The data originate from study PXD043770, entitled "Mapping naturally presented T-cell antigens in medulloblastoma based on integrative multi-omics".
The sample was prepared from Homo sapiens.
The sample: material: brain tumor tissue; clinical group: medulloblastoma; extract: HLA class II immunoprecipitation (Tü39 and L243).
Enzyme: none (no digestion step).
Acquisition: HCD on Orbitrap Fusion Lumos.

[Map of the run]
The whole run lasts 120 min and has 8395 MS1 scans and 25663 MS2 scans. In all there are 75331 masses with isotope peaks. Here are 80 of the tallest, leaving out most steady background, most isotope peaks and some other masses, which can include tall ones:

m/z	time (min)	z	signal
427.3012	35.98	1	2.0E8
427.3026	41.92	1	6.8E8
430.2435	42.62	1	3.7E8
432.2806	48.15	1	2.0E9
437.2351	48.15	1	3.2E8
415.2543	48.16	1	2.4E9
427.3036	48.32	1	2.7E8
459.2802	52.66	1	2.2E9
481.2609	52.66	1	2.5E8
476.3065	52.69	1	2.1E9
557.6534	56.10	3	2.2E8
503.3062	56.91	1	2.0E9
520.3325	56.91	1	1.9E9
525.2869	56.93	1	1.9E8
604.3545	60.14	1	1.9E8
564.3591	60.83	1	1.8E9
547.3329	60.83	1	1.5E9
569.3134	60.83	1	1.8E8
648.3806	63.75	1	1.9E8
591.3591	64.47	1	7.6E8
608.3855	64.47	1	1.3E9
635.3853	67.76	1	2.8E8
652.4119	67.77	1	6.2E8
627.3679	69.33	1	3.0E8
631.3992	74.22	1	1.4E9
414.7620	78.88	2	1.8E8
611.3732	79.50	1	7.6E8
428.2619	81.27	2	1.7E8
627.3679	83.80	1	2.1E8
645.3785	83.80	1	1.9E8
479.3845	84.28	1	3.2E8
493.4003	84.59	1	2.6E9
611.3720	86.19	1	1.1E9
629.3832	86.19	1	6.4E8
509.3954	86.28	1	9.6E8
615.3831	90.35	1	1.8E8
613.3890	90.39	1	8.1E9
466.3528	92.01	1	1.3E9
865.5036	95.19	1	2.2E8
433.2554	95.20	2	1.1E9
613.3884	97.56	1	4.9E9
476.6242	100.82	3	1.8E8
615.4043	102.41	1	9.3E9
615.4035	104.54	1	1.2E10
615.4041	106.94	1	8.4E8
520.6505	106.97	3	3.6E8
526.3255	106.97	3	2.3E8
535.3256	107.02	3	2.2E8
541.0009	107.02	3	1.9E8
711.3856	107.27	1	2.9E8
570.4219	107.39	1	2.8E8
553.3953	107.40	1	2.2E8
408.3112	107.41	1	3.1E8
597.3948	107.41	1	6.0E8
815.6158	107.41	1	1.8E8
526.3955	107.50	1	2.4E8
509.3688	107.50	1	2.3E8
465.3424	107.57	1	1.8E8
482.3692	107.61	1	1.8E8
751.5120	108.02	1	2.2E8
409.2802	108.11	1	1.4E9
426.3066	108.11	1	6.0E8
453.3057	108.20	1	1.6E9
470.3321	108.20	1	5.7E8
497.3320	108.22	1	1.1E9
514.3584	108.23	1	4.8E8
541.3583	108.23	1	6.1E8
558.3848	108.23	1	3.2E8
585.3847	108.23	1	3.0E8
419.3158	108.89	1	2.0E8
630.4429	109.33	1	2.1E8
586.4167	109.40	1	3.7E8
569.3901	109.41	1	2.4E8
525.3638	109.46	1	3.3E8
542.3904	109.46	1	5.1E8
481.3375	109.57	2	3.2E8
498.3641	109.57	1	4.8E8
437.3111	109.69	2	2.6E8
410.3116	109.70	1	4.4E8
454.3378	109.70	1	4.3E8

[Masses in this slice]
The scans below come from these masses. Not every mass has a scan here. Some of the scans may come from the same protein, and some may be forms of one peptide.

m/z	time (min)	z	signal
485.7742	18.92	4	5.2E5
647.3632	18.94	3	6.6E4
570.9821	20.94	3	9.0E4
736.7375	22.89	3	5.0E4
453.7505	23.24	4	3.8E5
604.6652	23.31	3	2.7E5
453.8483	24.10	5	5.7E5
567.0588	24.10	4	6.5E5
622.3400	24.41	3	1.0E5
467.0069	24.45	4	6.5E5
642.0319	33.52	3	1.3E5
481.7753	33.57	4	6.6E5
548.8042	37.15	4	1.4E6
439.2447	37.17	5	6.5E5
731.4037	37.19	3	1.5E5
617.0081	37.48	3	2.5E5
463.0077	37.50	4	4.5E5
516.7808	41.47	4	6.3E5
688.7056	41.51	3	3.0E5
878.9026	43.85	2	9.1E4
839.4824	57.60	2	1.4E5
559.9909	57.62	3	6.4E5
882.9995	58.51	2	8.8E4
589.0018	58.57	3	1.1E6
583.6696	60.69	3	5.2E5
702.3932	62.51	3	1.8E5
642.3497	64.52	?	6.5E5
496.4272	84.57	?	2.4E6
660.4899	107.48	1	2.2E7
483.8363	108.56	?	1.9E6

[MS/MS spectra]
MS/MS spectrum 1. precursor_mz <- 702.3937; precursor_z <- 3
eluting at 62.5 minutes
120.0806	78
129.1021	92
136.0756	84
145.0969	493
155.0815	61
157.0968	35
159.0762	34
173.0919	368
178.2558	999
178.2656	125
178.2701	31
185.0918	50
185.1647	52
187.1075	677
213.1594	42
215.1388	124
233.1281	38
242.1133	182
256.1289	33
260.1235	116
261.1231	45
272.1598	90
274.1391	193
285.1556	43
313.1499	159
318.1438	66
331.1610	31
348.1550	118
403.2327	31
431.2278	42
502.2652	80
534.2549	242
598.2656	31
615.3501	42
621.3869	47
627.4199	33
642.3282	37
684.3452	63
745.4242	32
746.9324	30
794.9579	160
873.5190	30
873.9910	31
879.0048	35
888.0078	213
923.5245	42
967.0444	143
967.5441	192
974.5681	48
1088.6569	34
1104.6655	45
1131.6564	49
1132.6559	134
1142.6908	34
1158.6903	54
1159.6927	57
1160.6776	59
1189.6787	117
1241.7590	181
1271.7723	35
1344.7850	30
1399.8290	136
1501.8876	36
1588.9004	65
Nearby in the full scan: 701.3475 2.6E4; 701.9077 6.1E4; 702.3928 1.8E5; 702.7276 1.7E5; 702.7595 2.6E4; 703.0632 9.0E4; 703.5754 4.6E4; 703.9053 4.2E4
Identified fragments: y2 at 187.1075, y3 at 274.1391, y5 at 534.2549, y13 at 1344.7850, y17++ at 888.0078, y18++ at 923.5245, y19++ at 967.0444, b2 at 173.0919, b3 at 260.1235, b4 at 331.1610, y3-H2O at 256.1289, y17-H2O++ at 879.0048, b2-H2O at 155.0815, b3-H2O at 242.1133, b4-H2O at 313.1499, a2 at 145.0969, int SP-CO at 157.0968, int AS at 159.0762, int SP at 185.0918, int IT at 215.1388, int PY-CO at 233.1281, int PY at 261.1231, int PGY at 318.1438, int PYS at 348.1550, int PGYL at 431.2278, int PGYLA at 502.2652, int PGYLAI at 615.3501, Y immonium at 136.0756, y19++ iso1 at 967.5441
First choice: TASAPGYLAITKKVAVPYSPA [strong, 90%]

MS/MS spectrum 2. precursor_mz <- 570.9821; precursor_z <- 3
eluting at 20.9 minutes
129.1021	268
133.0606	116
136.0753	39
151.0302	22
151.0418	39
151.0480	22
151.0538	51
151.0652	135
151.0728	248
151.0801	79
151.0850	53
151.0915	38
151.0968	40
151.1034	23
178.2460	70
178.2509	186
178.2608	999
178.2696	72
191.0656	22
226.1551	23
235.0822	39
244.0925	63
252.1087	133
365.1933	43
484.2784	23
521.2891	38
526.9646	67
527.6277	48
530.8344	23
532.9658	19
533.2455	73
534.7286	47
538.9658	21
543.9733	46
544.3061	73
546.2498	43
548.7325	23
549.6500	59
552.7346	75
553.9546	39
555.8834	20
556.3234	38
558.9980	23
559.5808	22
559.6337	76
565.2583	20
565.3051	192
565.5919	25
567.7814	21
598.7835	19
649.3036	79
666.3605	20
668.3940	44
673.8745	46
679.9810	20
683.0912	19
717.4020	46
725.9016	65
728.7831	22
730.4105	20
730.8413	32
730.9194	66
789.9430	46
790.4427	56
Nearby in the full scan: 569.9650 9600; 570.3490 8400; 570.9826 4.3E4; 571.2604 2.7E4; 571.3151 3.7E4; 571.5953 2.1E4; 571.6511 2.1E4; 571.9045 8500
Identified fragments: y1 at 133.0606, y11++ at 673.8745, y12++ at 730.4105, y13+++ at 532.9658, b2 at 252.1087, b3 at 365.1933, b11++ at 668.3940, b12++ at 725.9016, b13++ at 789.9430, y2-NH3 at 244.0925, y13-NH3++ at 790.4427, b2-NH3 at 235.0822, b12-NH3++ at 717.4020, prec-CH4SO+++ at 549.6500, prec-NH3+++ at 565.3051
First choice: NHLLKNM[Oxidation]KKIVDQN [strong, 85%]; alternatively something unlisted [very weak, 15%]

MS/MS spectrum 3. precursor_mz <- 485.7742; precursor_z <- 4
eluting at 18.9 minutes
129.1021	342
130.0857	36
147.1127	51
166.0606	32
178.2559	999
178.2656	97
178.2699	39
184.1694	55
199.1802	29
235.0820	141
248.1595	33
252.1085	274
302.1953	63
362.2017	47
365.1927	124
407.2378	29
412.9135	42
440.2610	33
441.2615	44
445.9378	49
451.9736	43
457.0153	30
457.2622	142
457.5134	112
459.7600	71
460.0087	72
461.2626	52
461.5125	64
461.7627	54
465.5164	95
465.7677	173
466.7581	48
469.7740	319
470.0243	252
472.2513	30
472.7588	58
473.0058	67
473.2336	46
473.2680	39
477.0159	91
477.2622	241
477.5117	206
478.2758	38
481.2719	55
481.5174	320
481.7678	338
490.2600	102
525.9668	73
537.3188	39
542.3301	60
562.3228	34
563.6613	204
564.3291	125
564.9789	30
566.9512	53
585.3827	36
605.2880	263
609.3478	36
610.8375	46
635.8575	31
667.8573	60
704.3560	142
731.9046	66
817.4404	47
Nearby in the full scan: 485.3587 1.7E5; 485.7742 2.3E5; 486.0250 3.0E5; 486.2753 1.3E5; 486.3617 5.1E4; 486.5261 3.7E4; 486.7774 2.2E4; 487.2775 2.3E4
Compared with scan 2, this peptide measures about 229.14 Da heavier. The peaks in common include scan 2's b2 and b3. Moved by the same mass, divided by the ion's charge: that scan's y1 to 362.2017 (y3 here), y13+++ to 609.3478 (y15+++ here).
Identified fragments: y1 at 147.1127, y2 at 248.1595, y3 at 362.2017, y4 at 490.2600, y5 at 605.2880, y6 at 704.3560, y7 at 817.4404, y8++ at 473.2680, y9++ at 537.3188, y10++ at 610.8375, y11++ at 667.8573, y12++ at 731.9046, y13+++ at 525.9668, y14+++ at 563.6613, y15+++ at 609.3478, y15++++ at 457.2622, b2 at 252.1085, b3 at 365.1927, b4 at 478.2758, b9++ at 562.3228, b10+++ at 412.9135, b11+++ at 445.9378, b14+++ at 564.9789, y1-H2O at 129.1021, y1-NH3 at 130.0857, y4-H2O at 472.2513, y4-NH3 at 473.2336, y11-CH4SO++ at 635.8575, b2-NH3 at 235.0820, prec-CH4SO++++ at 469.7740, prec-H2O++++ at 481.2719, prec-NH3++++ at 481.5174, y15++++ iso1 at 457.5134, prec-CH4SO++++ iso1 at 470.0243, prec-NH3++++ iso1 at 481.7678
First choice: NHLLKNM[Oxidation]KKIVDQNTK [very strong, 99%]

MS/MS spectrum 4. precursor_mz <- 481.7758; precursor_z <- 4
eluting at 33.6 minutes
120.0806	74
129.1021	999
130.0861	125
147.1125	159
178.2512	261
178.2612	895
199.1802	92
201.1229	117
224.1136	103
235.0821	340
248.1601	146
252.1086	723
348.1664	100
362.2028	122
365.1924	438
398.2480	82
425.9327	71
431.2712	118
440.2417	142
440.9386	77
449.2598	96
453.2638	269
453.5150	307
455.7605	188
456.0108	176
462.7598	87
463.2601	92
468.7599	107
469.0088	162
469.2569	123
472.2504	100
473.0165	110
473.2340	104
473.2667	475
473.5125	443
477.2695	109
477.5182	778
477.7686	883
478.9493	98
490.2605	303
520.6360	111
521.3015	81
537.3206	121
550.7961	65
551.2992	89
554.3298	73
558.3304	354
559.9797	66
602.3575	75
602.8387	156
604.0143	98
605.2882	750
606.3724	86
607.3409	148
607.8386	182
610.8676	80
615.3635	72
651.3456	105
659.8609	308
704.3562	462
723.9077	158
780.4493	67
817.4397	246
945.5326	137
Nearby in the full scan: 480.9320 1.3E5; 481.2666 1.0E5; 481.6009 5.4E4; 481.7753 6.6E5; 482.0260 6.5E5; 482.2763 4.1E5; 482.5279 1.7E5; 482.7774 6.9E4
Against scan 3, this peptide measures about 15.99 Da lighter. The peaks in common include that scan's y2, y3, y4, y5, y6, y7, y8++ and y9++. Shifted by that mass, divided by the ion's charge: that scan's b9++ to 554.3298, y10++ to 602.8387, y11++ to 659.8609, y12++ to 723.9077, y13+++ to 520.6360.
Identified fragments: y1 at 147.1125, y2 at 248.1601, y3 at 362.2028, y4 at 490.2605, y5 at 605.2882, y6 at 704.3562, y7 at 817.4397, y8 at 945.5326, y8++ at 473.2667, y9++ at 537.3206, y10++ at 602.8387, y11++ at 659.8609, y11+++ at 440.2417, y12++ at 723.9077, y13++ at 780.4493, y13+++ at 520.6360, y14+++ at 558.3304, y15+++ at 604.0143, y15++++ at 453.2638, b2 at 252.1086, b3 at 365.1924, b5 at 606.3724, b9++ at 554.3298, b10++ at 610.8676, b12+++ at 478.9493, y1-H2O at 129.1021, y1-NH3 at 130.0861, y4-H2O at 472.2504, y4-NH3 at 473.2340, y11-NH3++ at 651.3456, b2-NH3 at 235.0821, b3-NH3 at 348.1664, b10-NH3++ at 602.3575, a2 at 224.1136, prec-H2O++++ at 477.2695, prec-NH3++++ at 477.5182, y15++++ iso1 at 453.5150, prec-NH3++++ iso1 at 477.7686
First choice: NHLLKNMKKIVDQNTK [very strong, 99%]

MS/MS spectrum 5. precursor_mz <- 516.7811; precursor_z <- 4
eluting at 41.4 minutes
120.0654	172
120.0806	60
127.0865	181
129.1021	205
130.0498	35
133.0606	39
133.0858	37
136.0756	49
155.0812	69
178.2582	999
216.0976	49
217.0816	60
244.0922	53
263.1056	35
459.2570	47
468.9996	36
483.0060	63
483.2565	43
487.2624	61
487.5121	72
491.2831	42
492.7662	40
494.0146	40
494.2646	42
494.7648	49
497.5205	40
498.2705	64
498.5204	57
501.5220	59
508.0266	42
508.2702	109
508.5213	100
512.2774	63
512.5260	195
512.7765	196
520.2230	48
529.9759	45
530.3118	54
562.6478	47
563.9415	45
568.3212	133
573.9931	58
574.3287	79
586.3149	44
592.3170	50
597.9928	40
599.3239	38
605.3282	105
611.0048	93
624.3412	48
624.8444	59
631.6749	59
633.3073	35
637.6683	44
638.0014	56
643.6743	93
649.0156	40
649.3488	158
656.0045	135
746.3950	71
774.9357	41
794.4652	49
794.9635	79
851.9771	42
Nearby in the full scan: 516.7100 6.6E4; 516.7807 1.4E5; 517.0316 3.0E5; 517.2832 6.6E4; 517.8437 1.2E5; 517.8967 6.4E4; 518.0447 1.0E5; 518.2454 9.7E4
Identified fragments: y1 at 120.0654, y15+++ at 599.3239, b2 at 155.0812, b5 at 520.2230, b6 at 633.3073, b7 at 746.3950, b9++ at 494.7648, b11++ at 624.3412, b12+++ at 459.2570, b14++ at 794.4652, b14+++ at 529.9759, b15++ at 851.9771, b15+++ at 568.3212, b16+++ at 611.0048, b17+++ at 649.0156, y2-H2O at 216.0976, y2-NH3 at 217.0816, a2 at 127.0865, prec-H2O++++ at 512.2774, prec-NH3++++ at 512.5260, prec-NH3++++ iso1 at 512.7765, b14+++ iso1 at 530.3118, b11++ iso1 at 624.8444, b14++ iso1 at 794.9635
First choice: GPNNHLLKNMKKIVDQNT [very strong, 99%]

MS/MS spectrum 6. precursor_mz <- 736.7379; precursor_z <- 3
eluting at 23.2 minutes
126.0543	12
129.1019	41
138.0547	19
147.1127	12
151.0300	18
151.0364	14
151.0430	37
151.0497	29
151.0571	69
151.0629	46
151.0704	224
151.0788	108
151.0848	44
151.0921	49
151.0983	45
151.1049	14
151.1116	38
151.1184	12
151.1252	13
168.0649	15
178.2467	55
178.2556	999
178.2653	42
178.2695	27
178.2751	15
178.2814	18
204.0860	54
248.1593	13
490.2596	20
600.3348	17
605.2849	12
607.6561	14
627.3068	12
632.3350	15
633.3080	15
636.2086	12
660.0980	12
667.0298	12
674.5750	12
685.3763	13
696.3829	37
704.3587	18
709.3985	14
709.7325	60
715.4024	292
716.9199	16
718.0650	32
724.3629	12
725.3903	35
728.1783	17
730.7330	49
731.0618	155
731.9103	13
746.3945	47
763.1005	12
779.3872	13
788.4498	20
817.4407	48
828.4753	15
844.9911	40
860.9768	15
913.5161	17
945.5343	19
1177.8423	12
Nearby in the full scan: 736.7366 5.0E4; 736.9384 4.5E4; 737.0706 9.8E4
Against scan 3, this peptide measures about 268.12 Da heavier. The peaks in common include scan 3's y1, y2, y4, y5, y6, y7 and y12++. Shifted by that mass, divided by the ion's charge: that scan's b3 to 633.3080 (b6 here), b4 to 746.3945 (b7 here), b9++ to 696.3829 (b12++ here).
Identified fragments: y1 at 147.1127, y2 at 248.1593, y4 at 490.2596, y5 at 605.2849, y6 at 704.3587, y7 at 817.4407, y8 at 945.5343, y12++ at 731.9103, y13++ at 788.4498, y14++ at 844.9911, y15++ at 913.5161, y17+++ at 685.3763, b6 at 633.3080, b7 at 746.3945, b11++ at 632.3350, b12++ at 696.3829, y1-H2O at 129.1019, prec-CH4SO+++ at 715.4024, prec-H2O+++ at 730.7330, prec-NH3+++ at 731.0618
First choice: GPNNHLLKNM[Oxidation]KKIVDQNTK [very strong, 99%]

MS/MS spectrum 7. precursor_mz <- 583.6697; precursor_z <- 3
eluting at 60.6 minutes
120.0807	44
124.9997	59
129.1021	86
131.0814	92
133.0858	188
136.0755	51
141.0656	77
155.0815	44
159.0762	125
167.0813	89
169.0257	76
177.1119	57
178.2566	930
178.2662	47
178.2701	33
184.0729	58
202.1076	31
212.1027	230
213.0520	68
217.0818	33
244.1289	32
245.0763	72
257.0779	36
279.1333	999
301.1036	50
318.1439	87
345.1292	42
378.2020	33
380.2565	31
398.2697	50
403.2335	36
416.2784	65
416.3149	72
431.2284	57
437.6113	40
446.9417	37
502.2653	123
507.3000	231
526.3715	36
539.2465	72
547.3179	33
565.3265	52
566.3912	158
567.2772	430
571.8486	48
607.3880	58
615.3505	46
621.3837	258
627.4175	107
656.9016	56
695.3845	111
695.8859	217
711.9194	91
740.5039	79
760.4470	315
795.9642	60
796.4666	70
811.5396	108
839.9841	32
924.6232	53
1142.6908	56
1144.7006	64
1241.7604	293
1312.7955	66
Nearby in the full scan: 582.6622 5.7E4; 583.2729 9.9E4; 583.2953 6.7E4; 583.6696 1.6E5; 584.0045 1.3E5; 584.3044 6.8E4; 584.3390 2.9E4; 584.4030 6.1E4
Identified fragments: y2 at 279.1333, y3 at 378.2020, y13++ at 711.9194, y14++ at 760.4470, y14+++ at 507.3000, y15++ at 795.9642, b2 at 159.0762, y4-H2O at 431.2284, b2-H2O at 141.0656, b3-H2O at 212.1027, a2 at 131.0814, int PGY at 318.1439, int PGYLA at 502.2653, int PGYLAI at 615.3505, Y immonium at 136.0755, y15++ iso1 at 796.4666
First choice: ASAPGYLAITKKVAVPY [strong, 90%]

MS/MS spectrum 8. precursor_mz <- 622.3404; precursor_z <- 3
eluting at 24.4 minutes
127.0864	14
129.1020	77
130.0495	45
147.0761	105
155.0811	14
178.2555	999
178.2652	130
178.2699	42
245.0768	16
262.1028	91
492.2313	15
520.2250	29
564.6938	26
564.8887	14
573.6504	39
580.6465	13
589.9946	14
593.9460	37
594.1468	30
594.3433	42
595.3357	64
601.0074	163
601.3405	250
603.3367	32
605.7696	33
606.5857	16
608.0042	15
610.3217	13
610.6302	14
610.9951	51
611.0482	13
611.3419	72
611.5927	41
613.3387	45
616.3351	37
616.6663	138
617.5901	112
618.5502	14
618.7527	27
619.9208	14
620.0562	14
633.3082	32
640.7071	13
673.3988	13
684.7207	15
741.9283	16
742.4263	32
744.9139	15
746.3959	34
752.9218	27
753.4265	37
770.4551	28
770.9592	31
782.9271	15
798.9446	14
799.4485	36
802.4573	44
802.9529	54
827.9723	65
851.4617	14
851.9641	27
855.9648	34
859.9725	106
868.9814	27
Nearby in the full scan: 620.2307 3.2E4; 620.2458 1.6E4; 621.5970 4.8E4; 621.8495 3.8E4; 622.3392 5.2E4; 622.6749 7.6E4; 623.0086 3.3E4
Against scan 6, this peptide measures about 343.19 Da lighter. Shared peaks include scan 6's b6 and b7. Moved by the same mass, divided by the ion's charge: that scan's y14++ to 673.3988 (y11++ here), y15++ to 741.9283 (y12++ here).
Identified fragments: y1 at 147.0761, y2 at 262.1028, y11++ at 673.3988, y12++ at 741.9283, y13++ at 798.9446, y14++ at 855.9648, b2 at 155.0811, b5 at 520.2250, b6 at 633.3082, b7 at 746.3959, b13++ at 752.9218, b14++ at 802.4573, b15++ at 859.9725, y1-NH3 at 130.0495, y2-NH3 at 245.0768, b15-NH3++ at 851.4617, a2 at 127.0864, a5 at 492.2313, prec-CH4SO+++ at 601.0074, prec-H2O+++ at 616.3351, prec-NH3+++ at 616.6663, prec-CH4SO+++ iso1 at 601.3405, b13++ iso1 at 753.4265, b14++ iso1 at 802.9529, b15-NH3++ iso1 at 851.9641
First choice: GPNNHLLKNM[Oxidation]KKIVDQ [very strong, 99%]

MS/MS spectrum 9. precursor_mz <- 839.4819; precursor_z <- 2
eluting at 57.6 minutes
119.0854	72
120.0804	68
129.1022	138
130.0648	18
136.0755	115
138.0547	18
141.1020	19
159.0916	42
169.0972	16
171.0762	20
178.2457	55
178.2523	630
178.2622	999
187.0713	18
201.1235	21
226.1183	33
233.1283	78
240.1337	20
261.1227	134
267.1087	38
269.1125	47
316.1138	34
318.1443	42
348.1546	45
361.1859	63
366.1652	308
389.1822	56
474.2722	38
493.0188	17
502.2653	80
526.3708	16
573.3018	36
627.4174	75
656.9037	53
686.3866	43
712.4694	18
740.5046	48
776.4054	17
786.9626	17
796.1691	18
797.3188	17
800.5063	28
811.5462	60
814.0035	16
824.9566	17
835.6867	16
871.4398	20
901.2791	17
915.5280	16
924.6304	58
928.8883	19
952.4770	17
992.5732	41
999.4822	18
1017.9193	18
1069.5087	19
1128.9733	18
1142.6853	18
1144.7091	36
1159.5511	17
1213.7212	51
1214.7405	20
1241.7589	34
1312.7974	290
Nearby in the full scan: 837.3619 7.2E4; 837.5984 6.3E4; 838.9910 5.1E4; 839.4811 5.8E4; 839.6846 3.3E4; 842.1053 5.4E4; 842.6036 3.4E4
Identified fragments: y2 at 269.1125, y3 at 366.1652, y9 at 992.5732, b2 at 169.0972, b3 at 226.1183, b4 at 389.1822, b5 at 502.2653, b6 at 573.3018, b7 at 686.3866, b9 at 915.5280, b11 at 1142.6853, b12 at 1213.7212, b13 at 1312.7974, b13++ at 656.9037, b15++ at 786.9626, y3-H2O at 348.1546, a2 at 141.1020, a4 at 361.1859, a5 at 474.2722, int PGY at 318.1443, Y immonium at 136.0755
First choice: APGYLAITKKVAVPYS [very strong, 99%]

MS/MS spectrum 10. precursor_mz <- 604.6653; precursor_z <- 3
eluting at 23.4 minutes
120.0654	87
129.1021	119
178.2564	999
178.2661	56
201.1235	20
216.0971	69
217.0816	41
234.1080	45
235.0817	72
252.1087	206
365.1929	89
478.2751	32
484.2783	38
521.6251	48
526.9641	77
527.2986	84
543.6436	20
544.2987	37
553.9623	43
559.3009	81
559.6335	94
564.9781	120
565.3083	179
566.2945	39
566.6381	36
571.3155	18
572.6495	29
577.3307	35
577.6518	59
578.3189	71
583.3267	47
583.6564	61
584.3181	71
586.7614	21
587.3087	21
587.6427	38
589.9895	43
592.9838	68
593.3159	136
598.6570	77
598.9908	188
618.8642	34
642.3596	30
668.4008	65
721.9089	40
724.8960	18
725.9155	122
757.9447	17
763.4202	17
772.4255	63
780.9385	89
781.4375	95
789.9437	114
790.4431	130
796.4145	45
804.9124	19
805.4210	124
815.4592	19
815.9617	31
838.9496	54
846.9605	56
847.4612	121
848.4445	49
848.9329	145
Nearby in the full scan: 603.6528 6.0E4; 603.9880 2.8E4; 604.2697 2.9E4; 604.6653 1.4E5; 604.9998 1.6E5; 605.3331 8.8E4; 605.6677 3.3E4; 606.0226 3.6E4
Relative to scan 2, the neutral mass is about 101.05 Da heavier. Recurring here: scan 2's b2, b3, b11++, b12++ and b13++. Shifted by that mass, divided by the ion's charge: scan 2's y1 to 234.1080 (y2 here), y12++ to 780.9385 (y13++ here).
Identified fragments: y1 at 120.0654, y2 at 234.1080, y13++ at 780.9385, b2 at 252.1087, b3 at 365.1929, b4 at 478.2751, b10++ at 618.8642, b11++ at 668.4008, b12++ at 725.9155, b13++ at 789.9437, b14++ at 846.9605, y2-H2O at 216.0971, y2-NH3 at 217.0816, y13-NH3++ at 772.4255, b2-NH3 at 235.0817, b13-NH3++ at 781.4375, prec-CH4SO+++ at 583.3267, prec-H2O+++ at 598.6570, prec-NH3+++ at 598.9908, prec-CH4SO+++ iso1 at 583.6564, b13++ iso1 at 790.4431
First choice: NHLLKNM[Oxidation]KKIVDQNT [very strong, 99%]

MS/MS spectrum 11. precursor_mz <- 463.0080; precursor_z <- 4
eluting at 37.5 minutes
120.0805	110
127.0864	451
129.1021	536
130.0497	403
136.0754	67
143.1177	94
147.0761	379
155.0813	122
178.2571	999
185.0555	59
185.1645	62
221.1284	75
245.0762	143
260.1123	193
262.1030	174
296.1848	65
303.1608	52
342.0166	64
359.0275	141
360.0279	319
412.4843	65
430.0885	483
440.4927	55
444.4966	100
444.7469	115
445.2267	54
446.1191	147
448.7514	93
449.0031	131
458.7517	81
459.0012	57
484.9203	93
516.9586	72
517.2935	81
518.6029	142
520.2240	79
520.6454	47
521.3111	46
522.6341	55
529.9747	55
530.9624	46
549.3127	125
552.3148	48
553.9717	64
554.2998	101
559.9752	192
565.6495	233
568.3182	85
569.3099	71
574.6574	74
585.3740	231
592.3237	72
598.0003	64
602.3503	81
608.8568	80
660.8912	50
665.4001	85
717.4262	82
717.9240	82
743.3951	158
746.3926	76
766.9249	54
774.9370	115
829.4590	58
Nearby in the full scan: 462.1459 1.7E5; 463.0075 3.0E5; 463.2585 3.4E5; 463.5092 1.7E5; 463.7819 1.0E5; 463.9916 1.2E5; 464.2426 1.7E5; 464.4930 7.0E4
Relative to scan 8, the neutral mass is about 16.00 Da lighter. The peaks in common include that scan's b2, b5, b7, y1 and y2. Moved by the same mass, divided by the ion's charge: scan 8's y11++ to 665.4001.
Identified fragments: y1 at 147.0761, y2 at 262.1030, y5 at 602.3503, y9++ at 552.3148, y10++ at 608.8568, y11++ at 665.4001, y14+++ at 565.6495, y15+++ at 598.0003, y15++++ at 448.7514, b2 at 155.0813, b5 at 520.2240, b7 at 746.3926, b14+++ at 529.9747, b15+++ at 568.3182, y1-NH3 at 130.0497, y2-NH3 at 245.0762, a2 at 127.0864, prec-NH3++++ at 458.7517, y15++++ iso1 at 449.0031, prec-NH3++++ iso1 at 459.0012
First choice: GPNNHLLKNMKKIVDQ [very strong, 99%]

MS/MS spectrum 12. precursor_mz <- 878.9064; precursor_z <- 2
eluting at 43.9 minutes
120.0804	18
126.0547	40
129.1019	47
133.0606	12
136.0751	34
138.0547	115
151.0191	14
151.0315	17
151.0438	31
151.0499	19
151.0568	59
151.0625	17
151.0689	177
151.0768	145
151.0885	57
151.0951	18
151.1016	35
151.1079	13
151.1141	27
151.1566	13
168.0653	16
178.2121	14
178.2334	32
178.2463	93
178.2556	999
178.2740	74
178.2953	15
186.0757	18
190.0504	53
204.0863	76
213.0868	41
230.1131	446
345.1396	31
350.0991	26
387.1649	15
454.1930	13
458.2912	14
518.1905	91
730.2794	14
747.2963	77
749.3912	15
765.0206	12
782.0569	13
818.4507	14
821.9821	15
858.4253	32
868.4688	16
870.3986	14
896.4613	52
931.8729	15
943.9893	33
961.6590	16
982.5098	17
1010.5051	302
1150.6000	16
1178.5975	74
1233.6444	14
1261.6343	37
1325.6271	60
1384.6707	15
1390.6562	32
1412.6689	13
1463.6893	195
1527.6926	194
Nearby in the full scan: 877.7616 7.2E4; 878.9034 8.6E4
Identified fragments: y1 at 133.0606, y2 at 230.1131, y3 at 345.1396, y7 at 747.2963, b7 at 749.3912, b8 at 896.4613, b9 at 1010.5051, b11 at 1178.5975, b12 at 1325.6271, b13 at 1412.6689, b14 at 1527.6926, y2-NH3 at 213.0868, b12-CH4SO at 1261.6343, b14-CH4SO at 1463.6893, a8 at 868.4688, a9 at 982.5098, a11 at 1150.6000, a13 at 1384.6707, int M[Oxidation]SD at 350.0991, int PAM[Oxidation]SD at 518.1905, F immonium at 120.0804, Y immonium at 136.0751
First choice: LARAYSSFNPAM[Oxidation]SDPN [strong, 90%]

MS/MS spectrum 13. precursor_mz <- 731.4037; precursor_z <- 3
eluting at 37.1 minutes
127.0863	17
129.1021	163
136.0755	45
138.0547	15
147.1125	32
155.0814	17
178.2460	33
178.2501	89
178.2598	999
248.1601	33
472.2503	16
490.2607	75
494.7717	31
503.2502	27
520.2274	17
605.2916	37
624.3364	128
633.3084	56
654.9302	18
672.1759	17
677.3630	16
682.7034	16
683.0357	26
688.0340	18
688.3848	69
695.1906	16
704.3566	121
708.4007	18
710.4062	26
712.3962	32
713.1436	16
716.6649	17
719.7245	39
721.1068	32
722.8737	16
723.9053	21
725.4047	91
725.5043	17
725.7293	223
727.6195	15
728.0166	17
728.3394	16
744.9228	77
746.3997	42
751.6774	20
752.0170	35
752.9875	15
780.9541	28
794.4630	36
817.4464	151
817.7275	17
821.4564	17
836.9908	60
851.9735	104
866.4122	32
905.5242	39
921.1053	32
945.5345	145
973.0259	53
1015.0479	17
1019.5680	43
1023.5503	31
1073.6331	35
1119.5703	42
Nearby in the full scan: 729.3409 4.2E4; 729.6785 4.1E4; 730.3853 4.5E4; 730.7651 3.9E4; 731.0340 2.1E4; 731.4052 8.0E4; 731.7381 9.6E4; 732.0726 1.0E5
Relative to scan 6, this peptide measures about 16.00 Da lighter. Recurring here: scan 6's b7, y1, y2, y4, y5, y6, y7 and y8. Moved by the same mass, divided by the ion's charge: that scan's b11++ to 624.3364, b12++ to 688.3848, y12++ to 723.9053, y14++ to 836.9908, y15++ to 905.5242.
Identified fragments: y1 at 147.1125, y2 at 248.1601, y4 at 490.2607, y5 at 605.2916, y6 at 704.3566, y7 at 817.4464, y8 at 945.5345, y9 at 1073.6331, y12++ at 723.9053, y14++ at 836.9908, y15++ at 905.5242, y17++ at 1019.5680, y18+++ at 712.3962, b2 at 155.0814, b5 at 520.2274, b6 at 633.3084, b7 at 746.3997, b9++ at 494.7717, b10 at 1119.5703, b11++ at 624.3364, b12++ at 688.3848, b13++ at 744.9228, b14++ at 794.4630, b15++ at 851.9735, b17++ at 973.0259, b18++ at 1023.5503, y1-H2O at 129.1021, y4-H2O at 472.2503, b18-NH3++ at 1015.0479, a2 at 127.0863, prec-H2O+++ at 725.4047, prec-NH3+++ at 725.7293
First choice: GPNNHLLKNMKKIVDQNTK [very strong, 99%]

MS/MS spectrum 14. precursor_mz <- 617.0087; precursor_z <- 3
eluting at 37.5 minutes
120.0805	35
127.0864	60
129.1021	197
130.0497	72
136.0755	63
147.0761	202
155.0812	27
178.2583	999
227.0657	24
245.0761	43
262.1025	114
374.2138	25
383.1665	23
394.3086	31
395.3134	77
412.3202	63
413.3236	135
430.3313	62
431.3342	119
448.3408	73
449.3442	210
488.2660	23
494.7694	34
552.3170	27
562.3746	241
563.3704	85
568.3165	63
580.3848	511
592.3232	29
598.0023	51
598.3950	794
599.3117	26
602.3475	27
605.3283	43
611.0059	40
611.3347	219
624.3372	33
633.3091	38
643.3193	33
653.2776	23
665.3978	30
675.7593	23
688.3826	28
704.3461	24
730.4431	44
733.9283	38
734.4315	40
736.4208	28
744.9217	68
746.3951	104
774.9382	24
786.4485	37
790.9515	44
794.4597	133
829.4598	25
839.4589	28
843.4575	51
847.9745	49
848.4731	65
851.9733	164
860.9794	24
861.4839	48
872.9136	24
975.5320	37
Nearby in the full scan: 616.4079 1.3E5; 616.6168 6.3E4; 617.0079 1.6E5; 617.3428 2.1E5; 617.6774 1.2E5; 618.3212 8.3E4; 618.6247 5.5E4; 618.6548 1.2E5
The same neutral mass as scan 11, at another charge and at about the same time. Shared peaks include that scan's b2, b7, y1, y2, y5, y9++, y11++ and y15+++.
Identified fragments: y1 at 147.0761, y2 at 262.1025, y5 at 602.3475, y6 at 730.4431, y7 at 861.4839, y8 at 975.5320, y8++ at 488.2660, y9++ at 552.3170, y11++ at 665.3978, y12++ at 733.9283, y13++ at 790.9515, y14++ at 847.9745, y15+++ at 598.0023, b2 at 155.0812, b4 at 383.1665, b6 at 633.3091, b7 at 746.3951, b9++ at 494.7694, b11++ at 624.3372, b12++ at 688.3826, b13++ at 744.9217, b14++ at 794.4597, b15++ at 851.9733, y1-NH3 at 130.0497, y2-NH3 at 245.0761, y14-NH3++ at 839.4589, b15-NH3++ at 843.4575, a2 at 127.0864, prec-H2O+++ at 611.0059, prec-NH3+++ at 611.3347, y12++ iso1 at 734.4315, y14++ iso1 at 848.4731
First choice: GPNNHLLKNMKKIVDQ [very strong, 99%]

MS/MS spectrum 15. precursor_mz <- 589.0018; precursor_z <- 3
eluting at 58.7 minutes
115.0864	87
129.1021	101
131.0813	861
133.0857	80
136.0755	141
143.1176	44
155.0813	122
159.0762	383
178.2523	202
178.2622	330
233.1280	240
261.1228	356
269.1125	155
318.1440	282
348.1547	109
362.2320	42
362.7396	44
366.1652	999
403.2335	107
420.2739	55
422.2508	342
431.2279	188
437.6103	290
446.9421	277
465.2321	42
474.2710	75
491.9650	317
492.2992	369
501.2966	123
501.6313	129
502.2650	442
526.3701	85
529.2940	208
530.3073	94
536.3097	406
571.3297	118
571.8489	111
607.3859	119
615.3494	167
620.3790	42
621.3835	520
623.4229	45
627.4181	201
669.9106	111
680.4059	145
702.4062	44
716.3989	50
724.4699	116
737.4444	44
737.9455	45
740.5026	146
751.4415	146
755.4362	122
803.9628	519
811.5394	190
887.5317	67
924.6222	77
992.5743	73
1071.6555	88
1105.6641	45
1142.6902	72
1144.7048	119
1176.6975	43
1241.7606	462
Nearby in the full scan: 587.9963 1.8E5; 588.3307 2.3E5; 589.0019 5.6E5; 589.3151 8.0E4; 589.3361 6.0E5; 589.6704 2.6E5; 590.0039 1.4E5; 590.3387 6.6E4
Against scan 9, this peptide measures about 87.03 Da heavier. Shared peaks include that scan's y2, y3 and y9.
Identified fragments: y2 at 269.1125, y3 at 366.1652, y4 at 465.2321, y9 at 992.5743, y10 at 1105.6641, y11 at 1176.6975, y14++ at 755.4362, y15++ at 803.9628, y15+++ at 536.3097, b2 at 159.0762, y3-H2O at 348.1547, a2 at 131.0813, int PGY at 318.1440, int PGYL at 431.2279, int PGYLA at 502.2650, int PGYLAI at 615.3494, Y immonium at 136.0755
First choice: SAPGYLAITKKVAVPYS [very strong, 99%]

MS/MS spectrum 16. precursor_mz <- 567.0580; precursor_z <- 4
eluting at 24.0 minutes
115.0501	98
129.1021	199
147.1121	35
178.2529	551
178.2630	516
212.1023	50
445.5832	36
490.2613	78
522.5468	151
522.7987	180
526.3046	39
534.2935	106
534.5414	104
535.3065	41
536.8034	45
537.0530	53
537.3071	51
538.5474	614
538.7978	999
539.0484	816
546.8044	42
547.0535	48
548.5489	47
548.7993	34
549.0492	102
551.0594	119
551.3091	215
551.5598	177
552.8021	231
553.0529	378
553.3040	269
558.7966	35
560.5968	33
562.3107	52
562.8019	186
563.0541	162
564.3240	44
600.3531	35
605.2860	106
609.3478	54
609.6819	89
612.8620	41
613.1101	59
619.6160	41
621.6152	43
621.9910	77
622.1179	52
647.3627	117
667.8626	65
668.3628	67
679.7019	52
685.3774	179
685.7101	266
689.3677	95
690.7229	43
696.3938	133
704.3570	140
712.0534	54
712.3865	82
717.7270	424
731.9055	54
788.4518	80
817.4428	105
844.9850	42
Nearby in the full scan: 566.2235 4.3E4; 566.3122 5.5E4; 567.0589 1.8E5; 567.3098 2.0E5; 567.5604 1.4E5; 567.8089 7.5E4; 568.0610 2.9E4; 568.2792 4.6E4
Against scan 6, this peptide measures about 57.01 Da heavier. The peaks in common include that scan's y4, y5, y6, y7, y12++, y13++, y14++ and y17+++.
Identified fragments: y1 at 147.1121, y4 at 490.2613, y5 at 605.2860, y6 at 704.3570, y7 at 817.4428, y11++ at 667.8626, y12++ at 731.9055, y13++ at 788.4518, y14++ at 844.9850, y15+++ at 609.3478, y16+++ at 647.3627, y17+++ at 685.3774, y18+++ at 717.7270, y18++++ at 538.5474, y19++++ at 552.8021, b2 at 115.0501, b3 at 212.1023, y1-H2O at 129.1021, prec-CH4SO++++ at 551.0594, prec-NH3++++ at 562.8019, y18++++ iso1 at 538.7978, y18++++ iso2 at 539.0484, prec-CH4SO++++ iso1 at 551.3091, prec-CH4SO++++ iso2 at 551.5598, y19++++ iso1 at 553.0529, y19++++ iso2 at 553.3040, prec-NH3++++ iso1 at 563.0541, y15+++ iso1 at 609.6819, y11++ iso1 at 668.3628, y17+++ iso1 at 685.7101
First choice: GGPNNHLLKNM[Oxidation]KKIVDQNTK [very strong, 99%]

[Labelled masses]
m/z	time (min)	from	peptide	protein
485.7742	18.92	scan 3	NHLLKNM[Oxidation]KKIVDQNTK	CPE
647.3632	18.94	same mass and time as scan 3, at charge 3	NHLLKNM[Oxidation]KKIVDQNTK	CPE
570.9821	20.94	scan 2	NHLLKNM[Oxidation]KKIVDQN	CPE
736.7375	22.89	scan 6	GPNNHLLKNM[Oxidation]KKIVDQNTK	CPE
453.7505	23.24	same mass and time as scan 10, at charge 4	NHLLKNM[Oxidation]KKIVDQNT	CPE
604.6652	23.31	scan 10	NHLLKNM[Oxidation]KKIVDQNT	CPE
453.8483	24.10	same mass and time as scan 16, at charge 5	GGPNNHLLKNM[Oxidation]KKIVDQNTK	CPE
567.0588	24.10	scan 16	GGPNNHLLKNM[Oxidation]KKIVDQNTK	CPE
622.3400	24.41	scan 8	GPNNHLLKNM[Oxidation]KKIVDQ	CPE
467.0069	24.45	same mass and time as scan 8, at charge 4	GPNNHLLKNM[Oxidation]KKIVDQ	CPE
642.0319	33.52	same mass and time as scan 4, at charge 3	NHLLKNMKKIVDQNTK	CPE
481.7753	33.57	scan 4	NHLLKNMKKIVDQNTK	CPE
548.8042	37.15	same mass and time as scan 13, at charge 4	GPNNHLLKNMKKIVDQNTK	CPE
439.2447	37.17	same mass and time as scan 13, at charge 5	GPNNHLLKNMKKIVDQNTK	CPE
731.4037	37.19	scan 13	GPNNHLLKNMKKIVDQNTK	CPE
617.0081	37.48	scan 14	GPNNHLLKNMKKIVDQ	CPE
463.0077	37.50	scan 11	GPNNHLLKNMKKIVDQ	CPE
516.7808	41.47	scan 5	GPNNHLLKNMKKIVDQNT	CPE
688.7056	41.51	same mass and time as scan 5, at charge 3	GPNNHLLKNMKKIVDQNT	CPE
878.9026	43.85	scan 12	LARAYSSFNPAM[Oxidation]SDPN	CPE
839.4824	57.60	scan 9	APGYLAITKKVAVPYS	CPE
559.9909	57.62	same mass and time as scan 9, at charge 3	APGYLAITKKVAVPYS	CPE
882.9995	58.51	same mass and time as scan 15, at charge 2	SAPGYLAITKKVAVPYS	CPE
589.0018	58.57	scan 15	SAPGYLAITKKVAVPYS	CPE
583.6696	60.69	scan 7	ASAPGYLAITKKVAVPY	CPE
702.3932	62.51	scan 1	TASAPGYLAITKKVAVPYSPA	CPE
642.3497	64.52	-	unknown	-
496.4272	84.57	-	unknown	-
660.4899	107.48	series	likely an ethoxylated polymer, one of a series 44.026 Da apart in neutral mass	-
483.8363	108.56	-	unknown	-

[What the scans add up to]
- Scans 1, 2, 3, 4, 5, 6, 7, 8, 9, 10, 11, 12, 13, 14, 15 and 16: 12 peptides of Carboxypeptidase E (CPE, P16870). These scans cover residues 205-224, 281-296 and 422-442 of its 476 residues.